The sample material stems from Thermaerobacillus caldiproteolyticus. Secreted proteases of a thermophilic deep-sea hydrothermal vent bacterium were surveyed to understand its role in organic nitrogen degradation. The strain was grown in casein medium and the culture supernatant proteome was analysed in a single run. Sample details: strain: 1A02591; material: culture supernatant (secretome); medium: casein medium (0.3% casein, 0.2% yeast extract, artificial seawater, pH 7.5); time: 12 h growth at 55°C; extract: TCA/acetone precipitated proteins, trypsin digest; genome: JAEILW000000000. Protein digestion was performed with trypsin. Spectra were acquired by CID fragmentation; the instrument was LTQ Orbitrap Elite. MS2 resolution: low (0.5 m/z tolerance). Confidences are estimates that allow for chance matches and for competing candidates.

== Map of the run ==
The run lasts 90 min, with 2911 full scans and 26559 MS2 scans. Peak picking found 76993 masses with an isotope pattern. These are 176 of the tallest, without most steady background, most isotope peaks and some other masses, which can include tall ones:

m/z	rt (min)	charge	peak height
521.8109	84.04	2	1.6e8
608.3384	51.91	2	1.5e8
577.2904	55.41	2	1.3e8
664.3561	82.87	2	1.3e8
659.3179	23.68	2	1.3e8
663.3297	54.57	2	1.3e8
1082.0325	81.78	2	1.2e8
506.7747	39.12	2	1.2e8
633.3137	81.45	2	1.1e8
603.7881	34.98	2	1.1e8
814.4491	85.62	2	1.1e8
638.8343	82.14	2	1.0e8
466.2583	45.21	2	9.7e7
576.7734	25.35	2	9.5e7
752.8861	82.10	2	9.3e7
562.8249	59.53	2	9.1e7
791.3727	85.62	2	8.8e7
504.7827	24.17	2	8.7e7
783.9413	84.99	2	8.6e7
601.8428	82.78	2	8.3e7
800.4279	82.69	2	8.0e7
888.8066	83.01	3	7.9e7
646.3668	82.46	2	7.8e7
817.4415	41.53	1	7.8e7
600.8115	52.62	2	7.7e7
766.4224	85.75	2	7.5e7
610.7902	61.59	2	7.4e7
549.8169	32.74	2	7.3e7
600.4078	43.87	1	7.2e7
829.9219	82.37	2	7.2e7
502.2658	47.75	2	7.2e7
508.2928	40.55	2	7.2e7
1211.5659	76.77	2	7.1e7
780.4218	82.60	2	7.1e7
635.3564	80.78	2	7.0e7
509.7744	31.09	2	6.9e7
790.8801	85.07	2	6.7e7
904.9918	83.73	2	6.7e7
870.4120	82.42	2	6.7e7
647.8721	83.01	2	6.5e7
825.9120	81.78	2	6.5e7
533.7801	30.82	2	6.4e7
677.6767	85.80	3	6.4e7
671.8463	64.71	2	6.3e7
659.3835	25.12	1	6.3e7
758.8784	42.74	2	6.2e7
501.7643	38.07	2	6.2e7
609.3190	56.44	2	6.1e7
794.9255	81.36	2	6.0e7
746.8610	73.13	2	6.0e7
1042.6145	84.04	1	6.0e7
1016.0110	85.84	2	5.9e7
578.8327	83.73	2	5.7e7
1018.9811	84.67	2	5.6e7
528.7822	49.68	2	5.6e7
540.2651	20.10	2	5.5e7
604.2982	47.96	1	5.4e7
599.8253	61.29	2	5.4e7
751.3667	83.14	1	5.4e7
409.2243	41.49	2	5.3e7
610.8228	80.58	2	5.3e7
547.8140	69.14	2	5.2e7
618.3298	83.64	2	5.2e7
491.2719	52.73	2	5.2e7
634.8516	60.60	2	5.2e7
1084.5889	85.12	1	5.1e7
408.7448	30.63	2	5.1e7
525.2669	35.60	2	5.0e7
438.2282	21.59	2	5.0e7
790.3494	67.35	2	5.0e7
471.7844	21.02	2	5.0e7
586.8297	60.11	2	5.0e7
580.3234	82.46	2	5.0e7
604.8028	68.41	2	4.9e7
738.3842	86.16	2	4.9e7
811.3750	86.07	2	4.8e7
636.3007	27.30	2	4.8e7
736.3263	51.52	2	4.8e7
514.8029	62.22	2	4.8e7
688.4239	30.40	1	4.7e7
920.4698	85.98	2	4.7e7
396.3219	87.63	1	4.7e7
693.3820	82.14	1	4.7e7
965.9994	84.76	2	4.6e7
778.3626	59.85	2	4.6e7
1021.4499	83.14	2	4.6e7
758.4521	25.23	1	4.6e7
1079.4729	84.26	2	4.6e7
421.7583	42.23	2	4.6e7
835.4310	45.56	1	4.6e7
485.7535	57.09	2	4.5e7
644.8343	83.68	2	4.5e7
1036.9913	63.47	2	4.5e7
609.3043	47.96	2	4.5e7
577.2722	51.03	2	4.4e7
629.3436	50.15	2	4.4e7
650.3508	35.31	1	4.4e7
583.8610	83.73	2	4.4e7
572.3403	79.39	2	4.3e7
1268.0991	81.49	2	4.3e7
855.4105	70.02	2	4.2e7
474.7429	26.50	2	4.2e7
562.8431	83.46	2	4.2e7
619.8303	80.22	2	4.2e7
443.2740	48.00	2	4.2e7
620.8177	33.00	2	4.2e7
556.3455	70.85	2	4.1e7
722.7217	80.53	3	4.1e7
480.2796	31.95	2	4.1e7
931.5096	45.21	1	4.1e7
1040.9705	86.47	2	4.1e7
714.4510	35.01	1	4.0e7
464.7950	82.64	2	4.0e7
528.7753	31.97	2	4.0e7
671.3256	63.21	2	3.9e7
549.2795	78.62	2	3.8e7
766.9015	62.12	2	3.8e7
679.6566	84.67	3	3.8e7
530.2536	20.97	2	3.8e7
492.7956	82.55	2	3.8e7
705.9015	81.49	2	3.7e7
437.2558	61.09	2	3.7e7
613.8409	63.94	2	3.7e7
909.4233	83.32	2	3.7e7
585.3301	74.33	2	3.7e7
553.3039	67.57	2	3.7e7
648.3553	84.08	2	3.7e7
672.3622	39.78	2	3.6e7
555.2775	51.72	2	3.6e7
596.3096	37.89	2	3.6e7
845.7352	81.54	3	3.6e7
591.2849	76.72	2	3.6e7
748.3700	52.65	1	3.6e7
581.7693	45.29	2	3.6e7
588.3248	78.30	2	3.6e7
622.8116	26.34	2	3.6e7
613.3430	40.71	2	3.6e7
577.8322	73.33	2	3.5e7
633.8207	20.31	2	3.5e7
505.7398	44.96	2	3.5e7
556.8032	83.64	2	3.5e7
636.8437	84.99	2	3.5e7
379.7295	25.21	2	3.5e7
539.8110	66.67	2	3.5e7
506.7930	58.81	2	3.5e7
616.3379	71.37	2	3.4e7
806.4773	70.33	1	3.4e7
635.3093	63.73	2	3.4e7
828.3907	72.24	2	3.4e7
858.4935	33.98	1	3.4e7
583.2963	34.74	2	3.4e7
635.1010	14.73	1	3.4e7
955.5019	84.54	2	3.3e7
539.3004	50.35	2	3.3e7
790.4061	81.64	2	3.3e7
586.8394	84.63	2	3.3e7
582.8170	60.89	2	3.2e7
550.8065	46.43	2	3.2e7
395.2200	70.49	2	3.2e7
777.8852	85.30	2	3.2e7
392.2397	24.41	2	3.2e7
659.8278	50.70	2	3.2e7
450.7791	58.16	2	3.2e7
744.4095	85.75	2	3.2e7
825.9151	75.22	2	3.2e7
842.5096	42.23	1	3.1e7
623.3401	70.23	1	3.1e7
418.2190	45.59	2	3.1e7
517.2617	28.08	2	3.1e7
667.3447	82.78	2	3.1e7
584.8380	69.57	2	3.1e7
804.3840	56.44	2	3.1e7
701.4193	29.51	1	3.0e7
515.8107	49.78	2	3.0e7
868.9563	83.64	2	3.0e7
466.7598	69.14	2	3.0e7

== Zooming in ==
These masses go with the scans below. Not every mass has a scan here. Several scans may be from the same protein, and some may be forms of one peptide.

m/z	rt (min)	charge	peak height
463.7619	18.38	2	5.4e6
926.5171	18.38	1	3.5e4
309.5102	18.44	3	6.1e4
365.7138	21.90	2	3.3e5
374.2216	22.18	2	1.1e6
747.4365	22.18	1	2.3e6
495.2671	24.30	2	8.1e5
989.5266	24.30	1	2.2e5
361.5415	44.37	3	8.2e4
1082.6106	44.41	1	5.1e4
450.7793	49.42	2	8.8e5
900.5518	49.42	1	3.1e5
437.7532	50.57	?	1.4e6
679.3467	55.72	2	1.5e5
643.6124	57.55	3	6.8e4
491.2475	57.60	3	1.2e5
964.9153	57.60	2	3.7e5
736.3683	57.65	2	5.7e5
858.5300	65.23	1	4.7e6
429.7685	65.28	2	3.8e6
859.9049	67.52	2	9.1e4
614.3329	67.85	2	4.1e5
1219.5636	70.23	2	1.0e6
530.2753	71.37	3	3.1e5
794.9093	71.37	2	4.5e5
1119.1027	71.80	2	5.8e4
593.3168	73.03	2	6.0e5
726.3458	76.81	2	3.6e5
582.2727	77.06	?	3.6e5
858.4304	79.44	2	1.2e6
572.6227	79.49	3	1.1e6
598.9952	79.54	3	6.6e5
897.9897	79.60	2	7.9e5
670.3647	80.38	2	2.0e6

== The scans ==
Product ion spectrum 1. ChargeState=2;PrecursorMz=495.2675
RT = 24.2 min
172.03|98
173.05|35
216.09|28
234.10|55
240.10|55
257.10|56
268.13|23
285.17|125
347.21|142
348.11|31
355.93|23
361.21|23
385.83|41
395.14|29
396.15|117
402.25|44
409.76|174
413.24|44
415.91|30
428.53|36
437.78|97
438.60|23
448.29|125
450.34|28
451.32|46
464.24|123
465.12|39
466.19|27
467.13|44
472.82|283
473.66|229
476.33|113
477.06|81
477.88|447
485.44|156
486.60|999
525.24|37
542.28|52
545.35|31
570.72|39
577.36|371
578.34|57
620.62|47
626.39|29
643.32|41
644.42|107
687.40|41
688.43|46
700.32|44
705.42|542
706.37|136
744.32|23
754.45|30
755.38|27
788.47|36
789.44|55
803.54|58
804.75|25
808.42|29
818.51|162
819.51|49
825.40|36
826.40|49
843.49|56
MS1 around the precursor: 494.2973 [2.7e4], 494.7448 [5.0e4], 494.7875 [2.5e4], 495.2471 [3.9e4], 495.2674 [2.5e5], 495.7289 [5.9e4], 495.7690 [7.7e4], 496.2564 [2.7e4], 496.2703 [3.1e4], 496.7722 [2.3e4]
Sequence: GNIQETTVK
Posterior probability: 99%
Peaks accounted for: 172.03 [b2]; 257.10 [a3]; 268.13 [b3-17]; 285.17 [b3]; 347.21 [y3]; 395.14 [b4-18]; 396.15 [b4-17]; 409.76 [y7^2]; 413.24 [b4]; 448.29 [y4]; 486.60 [p-18^2]; 525.24 [b5-17]; 542.28 [b5]; 577.36 [y5]; 578.34 [y5 isotope]; 626.39 [b6-17]; 643.32 [b6]; 687.40 [y6-18]; 688.43 [y6-17]; 705.42 [y6]; 706.37 [y6 isotope]; 744.32 [b7]; 818.51 [y7]; 819.51 [y7 isotope]; 825.40 [b8-18]; 826.40 [b8-17]; 843.49 [b8]

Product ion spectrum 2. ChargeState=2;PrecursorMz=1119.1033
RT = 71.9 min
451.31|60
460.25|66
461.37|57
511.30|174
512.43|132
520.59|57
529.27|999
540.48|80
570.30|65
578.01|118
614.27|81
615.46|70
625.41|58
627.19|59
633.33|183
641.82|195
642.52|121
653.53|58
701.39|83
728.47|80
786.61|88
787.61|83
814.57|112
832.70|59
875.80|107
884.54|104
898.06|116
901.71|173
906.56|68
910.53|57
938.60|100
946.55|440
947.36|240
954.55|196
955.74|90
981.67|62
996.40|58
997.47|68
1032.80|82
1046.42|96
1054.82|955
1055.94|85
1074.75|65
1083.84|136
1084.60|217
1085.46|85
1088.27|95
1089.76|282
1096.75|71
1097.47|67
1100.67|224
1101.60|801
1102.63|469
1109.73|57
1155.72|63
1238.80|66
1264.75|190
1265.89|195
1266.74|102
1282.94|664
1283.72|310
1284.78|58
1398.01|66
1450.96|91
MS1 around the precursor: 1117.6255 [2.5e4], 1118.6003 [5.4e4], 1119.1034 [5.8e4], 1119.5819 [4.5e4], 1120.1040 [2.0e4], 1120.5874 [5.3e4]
Sequence: LILEAIGEDPNREGLRDTPK with an M+1 precursor
Posterior probability: 90%
Peaks accounted for: 451.31 [b4-18]; 460.25 [y4]; 540.48 [b5]; 625.41 [a6]; 641.82 [y11^2]; 653.53 [b6]; 786.61 [y7]; 884.54 [y16^2]; 946.55 [b17^2]; 954.55 [b9]; 955.74 [b9 isotope]; 1109.73 [p-18^2]; 1264.75 [y11-18]; 1282.94 [y11]; 1450.96 [b13]

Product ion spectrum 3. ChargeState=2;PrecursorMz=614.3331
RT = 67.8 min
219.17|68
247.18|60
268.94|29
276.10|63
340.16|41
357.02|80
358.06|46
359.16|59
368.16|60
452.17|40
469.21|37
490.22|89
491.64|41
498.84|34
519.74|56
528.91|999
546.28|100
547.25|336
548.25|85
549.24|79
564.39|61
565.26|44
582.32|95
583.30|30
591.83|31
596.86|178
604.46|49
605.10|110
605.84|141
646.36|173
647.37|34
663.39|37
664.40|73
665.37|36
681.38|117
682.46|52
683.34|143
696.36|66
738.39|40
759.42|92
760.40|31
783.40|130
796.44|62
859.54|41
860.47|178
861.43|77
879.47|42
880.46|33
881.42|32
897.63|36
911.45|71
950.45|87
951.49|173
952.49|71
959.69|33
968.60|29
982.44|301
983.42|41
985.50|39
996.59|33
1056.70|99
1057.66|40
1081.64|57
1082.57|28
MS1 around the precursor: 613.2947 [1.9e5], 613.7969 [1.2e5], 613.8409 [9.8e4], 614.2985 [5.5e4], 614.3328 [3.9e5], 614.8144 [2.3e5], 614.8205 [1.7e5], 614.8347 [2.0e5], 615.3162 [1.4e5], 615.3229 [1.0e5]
Sequence: unassigned

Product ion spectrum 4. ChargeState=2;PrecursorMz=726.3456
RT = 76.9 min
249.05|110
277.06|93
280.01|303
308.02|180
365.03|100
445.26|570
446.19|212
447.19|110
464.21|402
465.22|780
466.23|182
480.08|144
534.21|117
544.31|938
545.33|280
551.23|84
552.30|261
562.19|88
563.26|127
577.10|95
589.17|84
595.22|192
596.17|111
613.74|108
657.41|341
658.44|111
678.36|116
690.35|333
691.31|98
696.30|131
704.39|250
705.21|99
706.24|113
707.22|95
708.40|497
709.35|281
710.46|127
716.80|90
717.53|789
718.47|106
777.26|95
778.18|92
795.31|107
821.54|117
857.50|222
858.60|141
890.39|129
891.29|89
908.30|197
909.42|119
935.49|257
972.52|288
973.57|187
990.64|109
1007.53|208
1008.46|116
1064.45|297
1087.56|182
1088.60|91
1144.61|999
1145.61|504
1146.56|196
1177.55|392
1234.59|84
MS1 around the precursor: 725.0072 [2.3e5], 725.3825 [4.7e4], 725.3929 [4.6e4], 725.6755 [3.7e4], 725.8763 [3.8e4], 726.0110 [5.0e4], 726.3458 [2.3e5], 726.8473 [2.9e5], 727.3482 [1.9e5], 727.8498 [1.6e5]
Sequence: C[+57.0215]FGDDEAIVGGIAK
Posterior probability: 99%
Peaks accounted for: 280.01 [a2]; 308.02 [b2]; 365.03 [b3]; 445.26 [y5]; 446.19 [y5 isotope]; 480.08 [b4]; 544.31 [y6]; 545.33 [y6 isotope]; 577.10 [b5-18]; 595.22 [b5]; 657.41 [y7]; 658.44 [y7 isotope]; 696.30 [a6]; 706.24 [b6-18]; 717.53 [p-18^2]; 777.26 [b7-18]; 795.31 [b7]; 857.50 [y9]; 858.60 [y9 isotope]; 890.39 [b8-18]; 891.29 [b8-18 isotope]; 908.30 [b8]; 909.42 [b8 isotope]; 972.52 [y10]; 973.57 [y10 isotope]; 1007.53 [b9]; 1008.46 [b9 isotope]; 1064.45 [b10]; 1087.56 [y11]; 1088.60 [y11 isotope]; 1144.61 [y12]; 1145.61 [y12 isotope]; 1234.59 [b12]

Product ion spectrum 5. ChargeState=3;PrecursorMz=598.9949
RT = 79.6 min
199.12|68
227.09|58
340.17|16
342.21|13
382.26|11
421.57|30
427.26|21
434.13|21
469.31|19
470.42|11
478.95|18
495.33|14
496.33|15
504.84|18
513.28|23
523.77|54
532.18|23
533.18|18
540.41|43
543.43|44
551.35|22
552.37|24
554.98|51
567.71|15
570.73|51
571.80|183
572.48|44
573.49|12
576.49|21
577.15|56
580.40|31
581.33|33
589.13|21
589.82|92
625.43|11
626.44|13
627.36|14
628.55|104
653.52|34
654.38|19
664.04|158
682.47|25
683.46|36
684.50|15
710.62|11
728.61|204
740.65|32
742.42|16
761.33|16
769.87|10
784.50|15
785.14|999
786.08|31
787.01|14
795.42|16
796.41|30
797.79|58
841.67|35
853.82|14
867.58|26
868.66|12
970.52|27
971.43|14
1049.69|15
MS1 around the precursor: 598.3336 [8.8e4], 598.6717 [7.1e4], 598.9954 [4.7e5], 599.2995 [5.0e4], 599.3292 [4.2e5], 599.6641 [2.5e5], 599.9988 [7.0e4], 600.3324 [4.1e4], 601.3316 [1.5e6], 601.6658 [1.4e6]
Sequence: LILEAIGEDPNREGLR
Posterior probability: 99%
Peaks accounted for: 227.09 [b2]; 540.41 [b5]; 543.43 [y9^2]; 571.80 [y10^2]; 628.55 [y11^2]; 653.52 [b6]; 654.38 [b6 isotope]; 664.04 [y12^2]; 728.61 [y13^2]; 785.14 [y14^2]

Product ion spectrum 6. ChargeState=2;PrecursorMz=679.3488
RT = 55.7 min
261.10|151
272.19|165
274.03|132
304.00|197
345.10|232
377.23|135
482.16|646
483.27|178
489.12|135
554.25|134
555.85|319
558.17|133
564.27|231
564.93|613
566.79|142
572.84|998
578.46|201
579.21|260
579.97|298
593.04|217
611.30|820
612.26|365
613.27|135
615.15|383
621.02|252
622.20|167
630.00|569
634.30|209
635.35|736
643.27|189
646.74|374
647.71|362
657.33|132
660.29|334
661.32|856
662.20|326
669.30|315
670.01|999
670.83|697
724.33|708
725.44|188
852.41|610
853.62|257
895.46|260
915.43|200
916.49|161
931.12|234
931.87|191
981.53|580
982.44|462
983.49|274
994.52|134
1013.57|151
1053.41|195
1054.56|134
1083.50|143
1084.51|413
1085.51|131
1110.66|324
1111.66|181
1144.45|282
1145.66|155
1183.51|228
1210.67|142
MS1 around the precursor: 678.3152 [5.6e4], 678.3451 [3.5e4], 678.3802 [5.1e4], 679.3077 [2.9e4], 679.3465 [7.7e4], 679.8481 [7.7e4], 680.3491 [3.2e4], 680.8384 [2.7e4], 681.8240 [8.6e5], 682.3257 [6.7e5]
Sequence: VNYEQIEHAVR
Posterior probability: 99%
Peaks accounted for: 274.03 [y2]; 345.10 [y3]; 377.23 [b3]; 482.16 [y4]; 483.27 [y4 isotope]; 489.12 [b4-17]; 572.84 [y9^2]; 611.30 [y5]; 612.26 [y5 isotope]; 630.00 [y10^2]; 634.30 [b5]; 670.01 [p-18^2]; 724.33 [y6]; 725.44 [y6 isotope]; 852.41 [y7]; 981.53 [y8]; 982.44 [y8 isotope]; 1013.57 [b8]; 1084.51 [b9]; 1085.51 [b9 isotope]; 1144.45 [y9]; 1183.51 [b10]

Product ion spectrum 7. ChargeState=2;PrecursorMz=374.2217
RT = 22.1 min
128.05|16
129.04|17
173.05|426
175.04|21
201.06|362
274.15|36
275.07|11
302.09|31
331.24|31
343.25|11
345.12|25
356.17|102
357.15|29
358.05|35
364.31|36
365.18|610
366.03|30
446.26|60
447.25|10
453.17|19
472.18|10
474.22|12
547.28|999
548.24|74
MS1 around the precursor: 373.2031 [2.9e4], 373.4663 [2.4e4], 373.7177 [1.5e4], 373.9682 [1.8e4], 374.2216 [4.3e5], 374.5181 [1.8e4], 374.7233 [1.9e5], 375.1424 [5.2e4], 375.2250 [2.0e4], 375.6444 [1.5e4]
Sequence: TVTTAVR
Posterior probability: 99%
Peaks accounted for: 173.05 [a2]; 175.04 [y1]; 201.06 [b2]; 302.09 [b3]; 345.12 [y3]; 365.18 [p-18^2]; 474.22 [b5]; 547.28 [y5]; 548.24 [y5 isotope]

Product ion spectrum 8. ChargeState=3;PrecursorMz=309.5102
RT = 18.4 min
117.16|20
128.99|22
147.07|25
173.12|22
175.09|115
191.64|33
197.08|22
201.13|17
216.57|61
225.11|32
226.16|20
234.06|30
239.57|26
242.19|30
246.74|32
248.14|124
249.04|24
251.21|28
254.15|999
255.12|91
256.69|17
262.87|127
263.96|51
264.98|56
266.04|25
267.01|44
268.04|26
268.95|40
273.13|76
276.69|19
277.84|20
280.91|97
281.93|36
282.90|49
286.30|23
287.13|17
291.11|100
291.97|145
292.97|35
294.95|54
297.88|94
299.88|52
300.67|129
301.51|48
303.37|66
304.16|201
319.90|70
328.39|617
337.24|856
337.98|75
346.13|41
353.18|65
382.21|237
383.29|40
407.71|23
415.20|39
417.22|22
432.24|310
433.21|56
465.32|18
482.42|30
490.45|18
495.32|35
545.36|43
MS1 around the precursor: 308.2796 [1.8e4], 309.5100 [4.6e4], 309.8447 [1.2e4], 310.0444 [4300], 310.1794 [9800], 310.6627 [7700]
Sequence: RPQLQER
Posterior probability: 98%
Peaks accounted for: 175.09 [y1]; 248.14 [b4^2]; 254.15 [b2]; 304.16 [y2]; 328.39 [y5-18^2]; 337.24 [y5^2]; 382.21 [b3]; 383.29 [b3 isotope]; 432.24 [y3]; 433.21 [y3 isotope]; 495.32 [b4]; 545.36 [y4]

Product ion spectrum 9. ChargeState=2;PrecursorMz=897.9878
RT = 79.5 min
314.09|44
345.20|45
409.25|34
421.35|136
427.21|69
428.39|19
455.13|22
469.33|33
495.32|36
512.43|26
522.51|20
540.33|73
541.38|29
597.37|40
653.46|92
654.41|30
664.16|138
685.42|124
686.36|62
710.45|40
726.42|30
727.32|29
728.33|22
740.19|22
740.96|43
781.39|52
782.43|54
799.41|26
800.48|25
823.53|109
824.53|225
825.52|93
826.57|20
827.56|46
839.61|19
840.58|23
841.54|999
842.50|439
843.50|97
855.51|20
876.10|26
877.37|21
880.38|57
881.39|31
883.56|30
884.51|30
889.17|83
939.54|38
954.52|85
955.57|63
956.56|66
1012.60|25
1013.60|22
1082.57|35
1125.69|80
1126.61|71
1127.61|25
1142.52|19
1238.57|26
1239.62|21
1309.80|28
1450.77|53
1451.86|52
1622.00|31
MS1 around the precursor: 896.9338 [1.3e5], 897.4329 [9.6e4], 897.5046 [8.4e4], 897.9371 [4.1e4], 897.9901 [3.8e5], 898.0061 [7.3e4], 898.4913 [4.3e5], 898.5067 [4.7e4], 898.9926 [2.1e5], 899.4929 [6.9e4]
The same neutral mass as scan 5, at another charge and at about the same time. Recurring here: that scan's b5, b6 and y12^2.
Sequence: LILEAIGEDPNREGLR
Posterior probability: 99%
Peaks accounted for: 345.20 [y3]; 469.33 [b4]; 512.43 [a5]; 540.33 [b5]; 541.38 [b5 isotope]; 653.46 [b6]; 654.41 [b6 isotope]; 664.16 [y12^2]; 710.45 [b7]; 726.42 [y6-18]; 823.53 [y7-18]; 824.53 [y7-17]; 825.52 [y7-17 isotope]; 839.61 [b8]; 841.54 [y7]; 842.50 [y7 isotope]; 889.17 [p-18^2]; 939.54 [y8-17]; 954.52 [b9]; 955.57 [b9 isotope]; 956.56 [y8]; 1142.52 [y10]; 1238.57 [y11-17]; 1239.62 [y11-17 isotope]; 1450.77 [b13]; 1451.86 [b13 isotope]

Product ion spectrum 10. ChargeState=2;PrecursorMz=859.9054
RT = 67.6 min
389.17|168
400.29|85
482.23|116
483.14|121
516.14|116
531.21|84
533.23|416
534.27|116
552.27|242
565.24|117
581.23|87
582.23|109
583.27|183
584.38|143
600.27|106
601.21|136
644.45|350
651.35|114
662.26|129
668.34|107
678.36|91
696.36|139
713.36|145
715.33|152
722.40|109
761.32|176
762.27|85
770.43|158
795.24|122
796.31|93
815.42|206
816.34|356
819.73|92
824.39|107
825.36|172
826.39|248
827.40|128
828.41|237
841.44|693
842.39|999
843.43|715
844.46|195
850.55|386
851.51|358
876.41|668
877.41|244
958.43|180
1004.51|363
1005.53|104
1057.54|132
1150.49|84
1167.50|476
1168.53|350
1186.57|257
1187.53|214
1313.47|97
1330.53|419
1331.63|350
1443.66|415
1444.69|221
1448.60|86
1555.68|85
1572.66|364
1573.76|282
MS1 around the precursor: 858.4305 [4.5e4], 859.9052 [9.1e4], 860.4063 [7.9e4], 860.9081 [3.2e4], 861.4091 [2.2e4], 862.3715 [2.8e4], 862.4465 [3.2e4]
Sequence: NRFDEVDQYYLEK
Posterior probability: 99%
Peaks accounted for: 389.17 [y3]; 400.29 [b3-18]; 516.14 [b4-17]; 533.23 [b4]; 552.27 [y4]; 651.35 [y10^2]; 662.26 [b5]; 715.33 [y5]; 722.40 [b11^2]; 761.32 [b6]; 762.27 [b6 isotope]; 826.39 [y6-17]; 827.40 [y6-17 isotope]; 843.43 [y6]; 844.46 [y6 isotope]; 850.55 [p-18^2]; 876.41 [b7]; 877.41 [b7 isotope]; 958.43 [y7]; 1004.51 [b8]; 1005.53 [b8 isotope]; 1057.54 [y8]; 1150.49 [b9-17]; 1167.50 [b9]; 1168.53 [b9 isotope]; 1186.57 [y9]; 1187.53 [y9 isotope]; 1313.47 [b10-17]; 1330.53 [b10]; 1331.63 [b10 isotope]; 1443.66 [b11]; 1444.69 [b11 isotope]; 1448.60 [y11]; 1555.68 [b12-17]; 1572.66 [b12]; 1573.76 [b12 isotope]

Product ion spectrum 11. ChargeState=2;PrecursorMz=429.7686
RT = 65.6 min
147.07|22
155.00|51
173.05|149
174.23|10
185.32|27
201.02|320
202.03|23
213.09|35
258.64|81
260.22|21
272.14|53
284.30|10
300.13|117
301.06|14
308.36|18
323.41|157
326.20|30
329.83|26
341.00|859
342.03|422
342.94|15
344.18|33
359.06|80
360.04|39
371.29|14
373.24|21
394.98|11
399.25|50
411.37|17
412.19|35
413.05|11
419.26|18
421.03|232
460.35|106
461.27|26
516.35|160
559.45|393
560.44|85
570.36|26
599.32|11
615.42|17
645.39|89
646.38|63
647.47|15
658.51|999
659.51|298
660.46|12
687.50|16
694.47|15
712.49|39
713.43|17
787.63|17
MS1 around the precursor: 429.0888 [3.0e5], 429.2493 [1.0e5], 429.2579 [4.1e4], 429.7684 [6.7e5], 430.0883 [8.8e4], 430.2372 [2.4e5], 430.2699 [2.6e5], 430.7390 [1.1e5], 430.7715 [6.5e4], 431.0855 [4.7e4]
Sequence: AEVVSLIK
Posterior probability: 99%
Peaks accounted for: 147.07 [y1]; 173.05 [a2]; 201.02 [b2]; 260.22 [y2]; 272.14 [a3]; 300.13 [b3]; 329.83 [y6^2]; 373.24 [y3]; 399.25 [b4]; 421.03 [p-18^2]; 460.35 [y4]; 461.27 [y4 isotope]; 559.45 [y5]; 560.44 [y5 isotope]; 658.51 [y6]; 659.51 [y6 isotope]; 712.49 [b7]; 713.43 [b7 isotope]

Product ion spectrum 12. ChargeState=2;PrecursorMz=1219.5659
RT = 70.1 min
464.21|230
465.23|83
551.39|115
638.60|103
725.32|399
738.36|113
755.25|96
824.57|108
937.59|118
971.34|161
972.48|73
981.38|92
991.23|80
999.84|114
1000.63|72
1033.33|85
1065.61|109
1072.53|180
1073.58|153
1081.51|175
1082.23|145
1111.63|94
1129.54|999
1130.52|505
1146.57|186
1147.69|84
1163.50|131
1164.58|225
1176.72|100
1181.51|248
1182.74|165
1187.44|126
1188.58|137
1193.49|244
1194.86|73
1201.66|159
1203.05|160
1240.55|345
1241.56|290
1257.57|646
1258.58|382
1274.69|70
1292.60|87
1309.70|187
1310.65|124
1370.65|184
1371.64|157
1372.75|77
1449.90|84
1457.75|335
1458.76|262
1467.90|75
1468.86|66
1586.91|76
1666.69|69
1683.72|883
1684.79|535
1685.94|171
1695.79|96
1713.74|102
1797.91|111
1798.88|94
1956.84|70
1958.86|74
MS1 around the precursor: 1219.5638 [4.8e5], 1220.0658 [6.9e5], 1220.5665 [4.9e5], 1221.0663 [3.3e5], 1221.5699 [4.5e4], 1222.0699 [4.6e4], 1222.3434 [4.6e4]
Sequence: none found

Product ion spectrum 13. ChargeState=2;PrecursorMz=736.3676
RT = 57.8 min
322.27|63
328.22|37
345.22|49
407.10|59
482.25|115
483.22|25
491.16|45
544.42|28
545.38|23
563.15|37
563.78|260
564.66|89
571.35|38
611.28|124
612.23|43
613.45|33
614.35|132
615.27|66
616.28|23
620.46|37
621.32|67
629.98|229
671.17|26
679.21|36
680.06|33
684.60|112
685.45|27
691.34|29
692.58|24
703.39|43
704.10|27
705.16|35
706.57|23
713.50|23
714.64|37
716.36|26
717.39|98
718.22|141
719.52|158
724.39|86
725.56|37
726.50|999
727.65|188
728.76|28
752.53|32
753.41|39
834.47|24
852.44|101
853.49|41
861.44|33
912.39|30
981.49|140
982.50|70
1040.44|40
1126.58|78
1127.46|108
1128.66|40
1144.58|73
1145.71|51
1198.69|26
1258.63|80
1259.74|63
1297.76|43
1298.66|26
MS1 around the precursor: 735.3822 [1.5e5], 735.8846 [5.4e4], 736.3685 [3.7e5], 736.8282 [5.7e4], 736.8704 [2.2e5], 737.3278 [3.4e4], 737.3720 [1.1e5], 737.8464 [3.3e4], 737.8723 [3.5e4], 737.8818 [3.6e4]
Relative to scan 6, this peptide measures about 114.04 Da heavier. Shared peaks include that scan's y3, y4, y5, y6, y7, y8, y9 and y10^2. Shifted by that mass: that scan's b3 to 491.16 (b4 here), b8 to 1127.46 (b9 here).
Sequence: NVNYEQIEHAVR
Posterior probability: 99%
Peaks accounted for: 345.22 [y3]; 482.25 [y4]; 483.22 [y4 isotope]; 491.16 [b4]; 563.78 [y9-18^2]; 611.28 [y5]; 612.23 [y5 isotope]; 629.98 [y10^2]; 724.39 [y6]; 725.56 [y6 isotope]; 834.47 [y7-18]; 852.44 [y7]; 853.49 [y7 isotope]; 861.44 [b7]; 981.49 [y8]; 982.50 [y8 isotope]; 1126.58 [y9-18]; 1127.46 [b9]; 1128.66 [b9 isotope]; 1144.58 [y9]; 1145.71 [y9 isotope]; 1258.63 [y10]; 1259.74 [y10 isotope]

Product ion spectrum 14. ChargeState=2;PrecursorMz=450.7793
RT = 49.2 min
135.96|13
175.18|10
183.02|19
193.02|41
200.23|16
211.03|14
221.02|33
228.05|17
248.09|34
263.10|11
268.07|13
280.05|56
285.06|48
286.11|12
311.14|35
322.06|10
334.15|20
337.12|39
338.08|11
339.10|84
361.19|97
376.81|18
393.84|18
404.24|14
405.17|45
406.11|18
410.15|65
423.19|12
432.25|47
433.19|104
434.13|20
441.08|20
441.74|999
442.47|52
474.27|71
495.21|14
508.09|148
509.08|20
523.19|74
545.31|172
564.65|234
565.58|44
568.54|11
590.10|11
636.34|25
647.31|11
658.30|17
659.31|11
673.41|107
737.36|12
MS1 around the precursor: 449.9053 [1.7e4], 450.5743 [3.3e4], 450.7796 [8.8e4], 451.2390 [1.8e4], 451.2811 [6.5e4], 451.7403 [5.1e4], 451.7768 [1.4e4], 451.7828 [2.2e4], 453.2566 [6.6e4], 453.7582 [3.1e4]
Sequence: QVGAAILTK
Posterior probability: 99%
Peaks accounted for: 248.09 [y2]; 285.06 [b3]; 337.12 [y7^2]; 339.10 [b4-17]; 361.19 [y3]; 410.15 [b5-17]; 441.74 [p-18^2]; 474.27 [y4]; 523.19 [b6-17]; 545.31 [y5]; 636.34 [b7-17]; 673.41 [y7]

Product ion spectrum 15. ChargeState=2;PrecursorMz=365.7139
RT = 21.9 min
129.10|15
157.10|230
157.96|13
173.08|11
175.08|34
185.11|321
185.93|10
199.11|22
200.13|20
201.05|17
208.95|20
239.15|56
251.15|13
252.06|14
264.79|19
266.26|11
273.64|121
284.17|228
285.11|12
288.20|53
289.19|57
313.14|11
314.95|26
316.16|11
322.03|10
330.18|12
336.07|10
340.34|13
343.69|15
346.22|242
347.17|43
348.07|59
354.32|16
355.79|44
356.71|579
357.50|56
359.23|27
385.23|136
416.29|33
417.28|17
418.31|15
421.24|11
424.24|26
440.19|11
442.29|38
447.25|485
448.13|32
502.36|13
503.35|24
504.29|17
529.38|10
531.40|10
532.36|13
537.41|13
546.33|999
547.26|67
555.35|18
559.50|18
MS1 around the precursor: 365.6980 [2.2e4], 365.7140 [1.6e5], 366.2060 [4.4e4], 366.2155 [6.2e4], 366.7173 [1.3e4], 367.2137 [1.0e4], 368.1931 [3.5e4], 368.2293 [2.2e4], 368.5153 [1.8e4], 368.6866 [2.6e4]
Sequence: LAISGGGR
Posterior probability: 45%
Peaks accounted for: 157.10 [y1-18 or a2]; 175.08 [y1]; 185.11 [b2]; 273.64 [y6^2]; 289.19 [y3]; 346.22 [y4]; 356.71 [p-18^2]; 385.23 [b4]; 416.29 [y5-17]; 424.24 [b5-18]; 442.29 [b5]; 546.33 [y6]; 547.26 [y6 isotope]

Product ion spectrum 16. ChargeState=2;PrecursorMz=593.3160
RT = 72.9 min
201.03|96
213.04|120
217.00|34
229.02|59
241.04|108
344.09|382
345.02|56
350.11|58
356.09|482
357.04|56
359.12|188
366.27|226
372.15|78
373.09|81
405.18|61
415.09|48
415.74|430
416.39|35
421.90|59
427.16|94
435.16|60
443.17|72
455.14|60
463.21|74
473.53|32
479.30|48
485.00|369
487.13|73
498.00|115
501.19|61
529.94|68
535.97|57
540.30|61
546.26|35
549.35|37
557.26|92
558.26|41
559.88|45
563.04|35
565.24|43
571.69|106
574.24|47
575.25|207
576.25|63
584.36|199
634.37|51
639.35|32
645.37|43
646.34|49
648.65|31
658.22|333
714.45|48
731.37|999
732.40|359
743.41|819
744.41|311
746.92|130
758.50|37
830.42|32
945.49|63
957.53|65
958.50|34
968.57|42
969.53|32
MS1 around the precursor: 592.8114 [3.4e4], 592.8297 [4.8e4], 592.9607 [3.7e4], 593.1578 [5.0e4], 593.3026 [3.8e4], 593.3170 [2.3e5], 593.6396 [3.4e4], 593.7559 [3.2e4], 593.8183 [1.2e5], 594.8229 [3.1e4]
Sequence: no confident match

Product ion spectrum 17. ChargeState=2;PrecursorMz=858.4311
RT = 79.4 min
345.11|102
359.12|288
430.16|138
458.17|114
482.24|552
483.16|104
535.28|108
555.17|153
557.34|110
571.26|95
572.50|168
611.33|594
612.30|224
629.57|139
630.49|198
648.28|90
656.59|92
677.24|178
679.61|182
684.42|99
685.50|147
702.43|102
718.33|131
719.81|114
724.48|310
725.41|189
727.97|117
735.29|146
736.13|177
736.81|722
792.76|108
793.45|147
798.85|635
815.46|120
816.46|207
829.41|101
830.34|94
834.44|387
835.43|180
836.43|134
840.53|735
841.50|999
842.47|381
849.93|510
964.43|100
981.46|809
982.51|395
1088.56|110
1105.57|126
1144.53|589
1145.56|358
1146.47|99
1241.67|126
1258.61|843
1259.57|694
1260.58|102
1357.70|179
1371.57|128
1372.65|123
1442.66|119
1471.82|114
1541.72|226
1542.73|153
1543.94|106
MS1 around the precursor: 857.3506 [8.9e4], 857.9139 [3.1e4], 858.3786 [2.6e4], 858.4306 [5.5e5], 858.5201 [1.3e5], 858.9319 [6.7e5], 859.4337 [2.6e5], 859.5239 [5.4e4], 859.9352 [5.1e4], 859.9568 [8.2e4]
Compared with scan 13, this peptide measures about 244.13 Da heavier. The peaks in common include scan 13's y3, y4, y5, y6, y8, y9 and y10. Shifted by that mass: scan 13's b4 to 735.29 (b6 here), b7 to 1105.57 (b9 here), b9 to 1371.57 (b11 here).
Sequence: MLNVNYEQIEHAVR
Posterior probability: 99%
Peaks accounted for: 345.11 [y3]; 359.12 [b3]; 430.16 [a4]; 458.17 [b4]; 482.24 [y4]; 483.16 [y4 isotope]; 555.17 [b5-17]; 611.33 [y5]; 612.30 [y5 isotope]; 679.61 [y11^2]; 718.33 [b6-17]; 724.48 [y6]; 725.41 [y6 isotope]; 735.29 [b6]; 736.81 [y12^2]; 964.43 [y8-17 or a8]; 981.46 [y8]; 982.51 [y8 isotope]; 1088.56 [b9-17]; 1105.57 [b9]; 1144.53 [y9]; 1145.56 [y9 isotope]; 1258.61 [y10]; 1259.57 [y10 isotope]; 1357.70 [y11]; 1371.57 [b11]; 1372.65 [b11 isotope]; 1442.66 [b12]; 1471.82 [y12]; 1541.72 [b13]; 1542.73 [b13 isotope]

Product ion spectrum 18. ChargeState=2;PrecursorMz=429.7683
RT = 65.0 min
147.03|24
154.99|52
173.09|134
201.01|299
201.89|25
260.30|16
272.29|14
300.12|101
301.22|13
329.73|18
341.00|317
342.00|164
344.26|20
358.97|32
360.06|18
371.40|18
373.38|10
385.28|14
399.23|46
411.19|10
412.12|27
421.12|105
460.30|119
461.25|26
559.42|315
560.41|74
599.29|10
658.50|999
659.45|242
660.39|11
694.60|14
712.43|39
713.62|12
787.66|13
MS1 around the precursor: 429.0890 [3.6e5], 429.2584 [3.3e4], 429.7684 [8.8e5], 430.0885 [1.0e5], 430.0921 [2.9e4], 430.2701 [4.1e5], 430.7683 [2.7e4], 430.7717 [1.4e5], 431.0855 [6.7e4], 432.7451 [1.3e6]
Same precursor as scan 11. Recurring here: scan 11's b2, b3, b4, b7, y1, y4, y5 and y6.
Sequence: AEVVSLIK
Posterior probability: 99%
Peaks accounted for: 147.03 [y1]; 173.09 [a2]; 201.01 [b2]; 300.12 [b3]; 399.23 [b4]; 460.30 [y4]; 461.25 [y4 isotope]; 559.42 [y5]; 560.41 [y5 isotope]; 658.50 [y6]; 659.45 [y6 isotope]; 712.43 [b7]; 713.62 [b7 isotope]

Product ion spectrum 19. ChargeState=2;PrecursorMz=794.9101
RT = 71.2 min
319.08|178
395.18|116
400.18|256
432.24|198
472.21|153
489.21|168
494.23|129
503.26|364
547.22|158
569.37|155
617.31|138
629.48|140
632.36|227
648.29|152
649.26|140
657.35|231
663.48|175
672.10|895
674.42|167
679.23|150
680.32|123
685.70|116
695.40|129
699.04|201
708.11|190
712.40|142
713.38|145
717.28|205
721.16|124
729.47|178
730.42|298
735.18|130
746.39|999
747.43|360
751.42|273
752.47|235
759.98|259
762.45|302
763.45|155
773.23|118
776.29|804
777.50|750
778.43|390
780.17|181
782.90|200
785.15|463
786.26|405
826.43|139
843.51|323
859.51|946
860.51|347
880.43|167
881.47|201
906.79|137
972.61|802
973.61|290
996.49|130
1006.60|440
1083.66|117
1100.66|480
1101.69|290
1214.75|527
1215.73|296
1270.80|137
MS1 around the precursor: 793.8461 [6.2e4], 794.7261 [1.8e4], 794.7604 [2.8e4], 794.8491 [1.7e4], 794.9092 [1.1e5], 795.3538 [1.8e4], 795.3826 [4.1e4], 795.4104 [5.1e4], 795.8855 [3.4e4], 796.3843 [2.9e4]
Sequence: MDKNQLINEALSGR
Posterior probability: 99%
Peaks accounted for: 319.08 [y3]; 432.24 [y4]; 472.21 [b4-17]; 489.21 [b4]; 503.26 [y5]; 617.31 [b5]; 632.36 [y6]; 672.10 [y12^2]; 712.40 [b6-18]; 713.38 [b6-17]; 729.47 [y13^2 or y7-17]; 730.42 [b6]; 746.39 [y7]; 747.43 [y7 isotope]; 826.43 [b7-17]; 843.51 [b7]; 859.51 [y8]; 860.51 [y8 isotope]; 972.61 [y9]; 973.61 [y9 isotope]; 1083.66 [y10-17]; 1100.66 [y10]; 1101.69 [y10 isotope]; 1214.75 [y11]; 1215.73 [y11 isotope]; 1270.80 [b11]

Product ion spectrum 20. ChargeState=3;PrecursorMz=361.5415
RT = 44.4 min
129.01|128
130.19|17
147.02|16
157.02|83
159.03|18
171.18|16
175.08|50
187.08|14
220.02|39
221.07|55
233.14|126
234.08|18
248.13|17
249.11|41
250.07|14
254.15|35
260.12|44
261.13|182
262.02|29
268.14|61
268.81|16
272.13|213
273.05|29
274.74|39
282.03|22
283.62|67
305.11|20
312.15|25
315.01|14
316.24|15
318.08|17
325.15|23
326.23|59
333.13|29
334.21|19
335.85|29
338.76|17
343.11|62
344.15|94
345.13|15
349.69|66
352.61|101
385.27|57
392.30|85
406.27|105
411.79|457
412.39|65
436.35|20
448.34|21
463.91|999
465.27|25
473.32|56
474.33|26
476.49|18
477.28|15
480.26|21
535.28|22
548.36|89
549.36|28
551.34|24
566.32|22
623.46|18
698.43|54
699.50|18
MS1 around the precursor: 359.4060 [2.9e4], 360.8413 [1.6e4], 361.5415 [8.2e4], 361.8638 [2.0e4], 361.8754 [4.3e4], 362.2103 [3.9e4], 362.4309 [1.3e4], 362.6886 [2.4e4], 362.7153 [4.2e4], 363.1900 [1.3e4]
Sequence: GVAHVAYIPR
Posterior probability: 99%
Peaks accounted for: 129.01 [a2]; 157.02 [b2]; 175.08 [y1]; 254.15 [y2-18]; 268.14 [b6^2]; 272.13 [y2]; 349.69 [b7^2]; 385.27 [y3]; 406.27 [b8^2]; 463.91 [y8^2]; 535.28 [b6]; 548.36 [y4]; 549.36 [y4 isotope]; 698.43 [b7]; 699.50 [b7 isotope]

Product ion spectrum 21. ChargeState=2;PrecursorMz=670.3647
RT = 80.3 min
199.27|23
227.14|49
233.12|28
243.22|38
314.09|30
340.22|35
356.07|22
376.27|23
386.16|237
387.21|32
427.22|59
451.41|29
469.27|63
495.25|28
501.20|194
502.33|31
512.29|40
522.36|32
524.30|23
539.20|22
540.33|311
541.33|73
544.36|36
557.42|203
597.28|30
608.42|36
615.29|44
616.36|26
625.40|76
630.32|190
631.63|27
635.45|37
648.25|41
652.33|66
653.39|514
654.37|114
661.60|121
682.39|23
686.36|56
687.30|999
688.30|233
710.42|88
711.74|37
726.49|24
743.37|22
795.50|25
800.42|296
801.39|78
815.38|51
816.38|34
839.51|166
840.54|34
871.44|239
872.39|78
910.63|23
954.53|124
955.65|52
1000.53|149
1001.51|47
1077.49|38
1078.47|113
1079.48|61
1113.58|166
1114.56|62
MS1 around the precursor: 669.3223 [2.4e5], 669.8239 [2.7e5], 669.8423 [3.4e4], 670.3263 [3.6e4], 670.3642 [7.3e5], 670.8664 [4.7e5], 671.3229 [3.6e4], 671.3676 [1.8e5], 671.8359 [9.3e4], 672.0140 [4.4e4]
Against scan 9, this peptide measures about 455.25 Da lighter. The peaks in common include scan 9's b4, b5, b6, b7, b8 and b9. Moved by the same mass: that scan's y7 to 386.16 (y3 here), y8 to 501.20 (y4 here), y10 to 687.30 (y6 here).
Sequence: LILEAIGEDPNR
Posterior probability: 99%
Peaks accounted for: 199.27 [a2]; 227.14 [b2]; 340.22 [b3]; 386.16 [y3]; 387.21 [y3 isotope]; 451.41 [b4-18]; 469.27 [b4]; 501.20 [y4]; 502.33 [y4 isotope]; 512.29 [a5]; 522.36 [b5-18]; 540.33 [b5]; 541.33 [b5 isotope]; 557.42 [y10^2]; 625.40 [a6]; 630.32 [y5]; 635.45 [b6-18]; 653.39 [b6]; 654.37 [b6 isotope]; 661.60 [p-18^2]; 687.30 [y6]; 688.30 [y6 isotope]; 710.42 [b7]; 800.42 [y7]; 801.39 [y7 isotope]; 839.51 [b8]; 840.54 [b8 isotope]; 871.44 [y8]; 872.39 [y8 isotope]; 954.53 [b9]; 955.65 [b9 isotope]; 1000.53 [y9]; 1001.51 [y9 isotope]; 1113.58 [y10]; 1114.56 [y10 isotope]

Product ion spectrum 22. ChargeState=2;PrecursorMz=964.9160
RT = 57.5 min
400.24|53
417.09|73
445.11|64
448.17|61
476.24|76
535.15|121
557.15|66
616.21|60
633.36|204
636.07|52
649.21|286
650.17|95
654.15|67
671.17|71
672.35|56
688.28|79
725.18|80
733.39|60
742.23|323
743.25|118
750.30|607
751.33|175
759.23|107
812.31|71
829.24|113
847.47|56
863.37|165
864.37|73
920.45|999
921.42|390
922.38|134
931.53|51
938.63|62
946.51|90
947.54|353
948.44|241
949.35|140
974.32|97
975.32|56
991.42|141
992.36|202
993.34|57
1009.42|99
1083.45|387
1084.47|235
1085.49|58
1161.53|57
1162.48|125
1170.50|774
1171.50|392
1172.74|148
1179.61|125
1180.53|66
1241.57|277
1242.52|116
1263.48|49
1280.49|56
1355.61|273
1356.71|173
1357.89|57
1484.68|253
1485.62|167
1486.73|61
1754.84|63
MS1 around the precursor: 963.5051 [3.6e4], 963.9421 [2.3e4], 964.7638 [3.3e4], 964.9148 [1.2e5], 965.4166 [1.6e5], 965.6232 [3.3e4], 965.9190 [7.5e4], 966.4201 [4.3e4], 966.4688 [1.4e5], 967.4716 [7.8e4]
Sequence: GC[+57.0215]NIENASYGLTNC[+57.0215]AER
Posterior probability: 99%
Peaks accounted for: 417.09 [a4]; 445.11 [b4]; 535.15 [y4]; 557.15 [b5-17]; 649.21 [y5]; 650.17 [y5 isotope]; 671.17 [b6-17]; 688.28 [b6]; 733.39 [y6-17]; 742.23 [b7-17]; 743.25 [b7-17 isotope]; 750.30 [y6]; 751.33 [y6 isotope]; 759.23 [b7]; 829.24 [b8-17]; 847.47 [y15-18^2]; 863.37 [y7]; 864.37 [y7 isotope]; 920.45 [y8]; 921.42 [y8 isotope]; 991.42 [b9-18]; 992.36 [b9-17]; 993.34 [b9-17 isotope]; 1009.42 [b9]; 1083.45 [y9]; 1084.47 [y9 isotope]; 1161.53 [b11-18]; 1162.48 [b11-17]; 1170.50 [y10]; 1171.50 [y10 isotope]; 1179.61 [b11]; 1180.53 [b11 isotope]; 1241.57 [y11]; 1242.52 [y11 isotope]; 1263.48 [b12-17]; 1280.49 [b12]; 1355.61 [y12]; 1356.71 [y12 isotope]; 1484.68 [y13]; 1485.62 [y13 isotope]; 1754.84 [b16]

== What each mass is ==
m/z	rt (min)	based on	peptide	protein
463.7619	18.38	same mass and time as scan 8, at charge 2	RPQLQER	folE
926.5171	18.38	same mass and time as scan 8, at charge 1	RPQLQER	folE
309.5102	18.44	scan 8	RPQLQER	folE
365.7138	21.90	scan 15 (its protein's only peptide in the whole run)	LAISGGGR (only a guess)	Aminoacetone oxidase family FAD-binding enzyme (A0A7V9Z4L8), if the peptide is right (rests on one peptide)
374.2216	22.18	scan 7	TVTTAVR	folE
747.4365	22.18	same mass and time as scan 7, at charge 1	TVTTAVR	folE
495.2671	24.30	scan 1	GNIQETTVK	Cytidine deaminase (A0A7V9Z3E5)
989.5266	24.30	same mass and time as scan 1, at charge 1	GNIQETTVK	Cytidine deaminase (A0A7V9Z3E5)
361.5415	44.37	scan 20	GVAHVAYIPR	folE
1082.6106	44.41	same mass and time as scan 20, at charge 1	GVAHVAYIPR	folE
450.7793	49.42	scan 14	QVGAAILTK	Cytidine deaminase (A0A7V9Z3E5)
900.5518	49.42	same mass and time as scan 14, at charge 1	QVGAAILTK	Cytidine deaminase (A0A7V9Z3E5)
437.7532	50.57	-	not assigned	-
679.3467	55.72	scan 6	VNYEQIEHAVR	folE
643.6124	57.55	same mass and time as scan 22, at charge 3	GC[+57.0215]NIENASYGLTNC[+57.0215]AER	Cytidine deaminase (A0A7V9Z3E5)
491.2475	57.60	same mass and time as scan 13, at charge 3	NVNYEQIEHAVR	folE
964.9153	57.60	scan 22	GC[+57.0215]NIENASYGLTNC[+57.0215]AER	Cytidine deaminase (A0A7V9Z3E5)
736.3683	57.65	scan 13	NVNYEQIEHAVR	folE
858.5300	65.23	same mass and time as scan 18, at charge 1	AEVVSLIK	folE
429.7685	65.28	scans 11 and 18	AEVVSLIK	folE
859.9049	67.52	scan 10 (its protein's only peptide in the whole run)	NRFDEVDQYYLEK	GAF domain-containing protein (A0A7V9Z4F5) (rests on one peptide)
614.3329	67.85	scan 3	not assigned	-
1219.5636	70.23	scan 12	not assigned	-
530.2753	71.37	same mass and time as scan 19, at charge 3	MDKNQLINEALSGR	Cytidine deaminase (A0A7V9Z3E5)
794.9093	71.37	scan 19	MDKNQLINEALSGR	Cytidine deaminase (A0A7V9Z3E5)
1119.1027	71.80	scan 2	LILEAIGEDPNREGLRDTPK with an M+1 precursor	folE
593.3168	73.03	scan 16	not assigned	-
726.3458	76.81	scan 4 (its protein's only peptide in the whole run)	C[+57.0215]FGDDEAIVGGIAK	accA (rests on one peptide)
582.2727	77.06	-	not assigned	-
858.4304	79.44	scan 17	MLNVNYEQIEHAVR	folE
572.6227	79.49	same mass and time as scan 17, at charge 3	MLNVNYEQIEHAVR	folE
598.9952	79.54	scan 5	LILEAIGEDPNREGLR	folE
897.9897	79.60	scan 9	LILEAIGEDPNREGLR	folE
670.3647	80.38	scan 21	LILEAIGEDPNR	folE

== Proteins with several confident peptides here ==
- Scans 1, 14, 19 and 22: 4 peptides of Cytidine deaminase (HNR31_000089, A0A7V9Z3E5, Thermaerobacillus caldiproteolyticus). These scans cover residues 1-14, 25-33, 40-56 and 110-118 of its 130 residues.
- Scans 2, 5, 6, 7, 8, 9, 11, 13, 17, 18, 20 and 21: 10 peptides of GTP cyclohydrolase 1 (folE, A0A7V9Z6M0, Thermaerobacillus caldiproteolyticus). These scans cover residues 1-34, 87-96, 116-122, 163-169 and 180-187 of its 189 residues.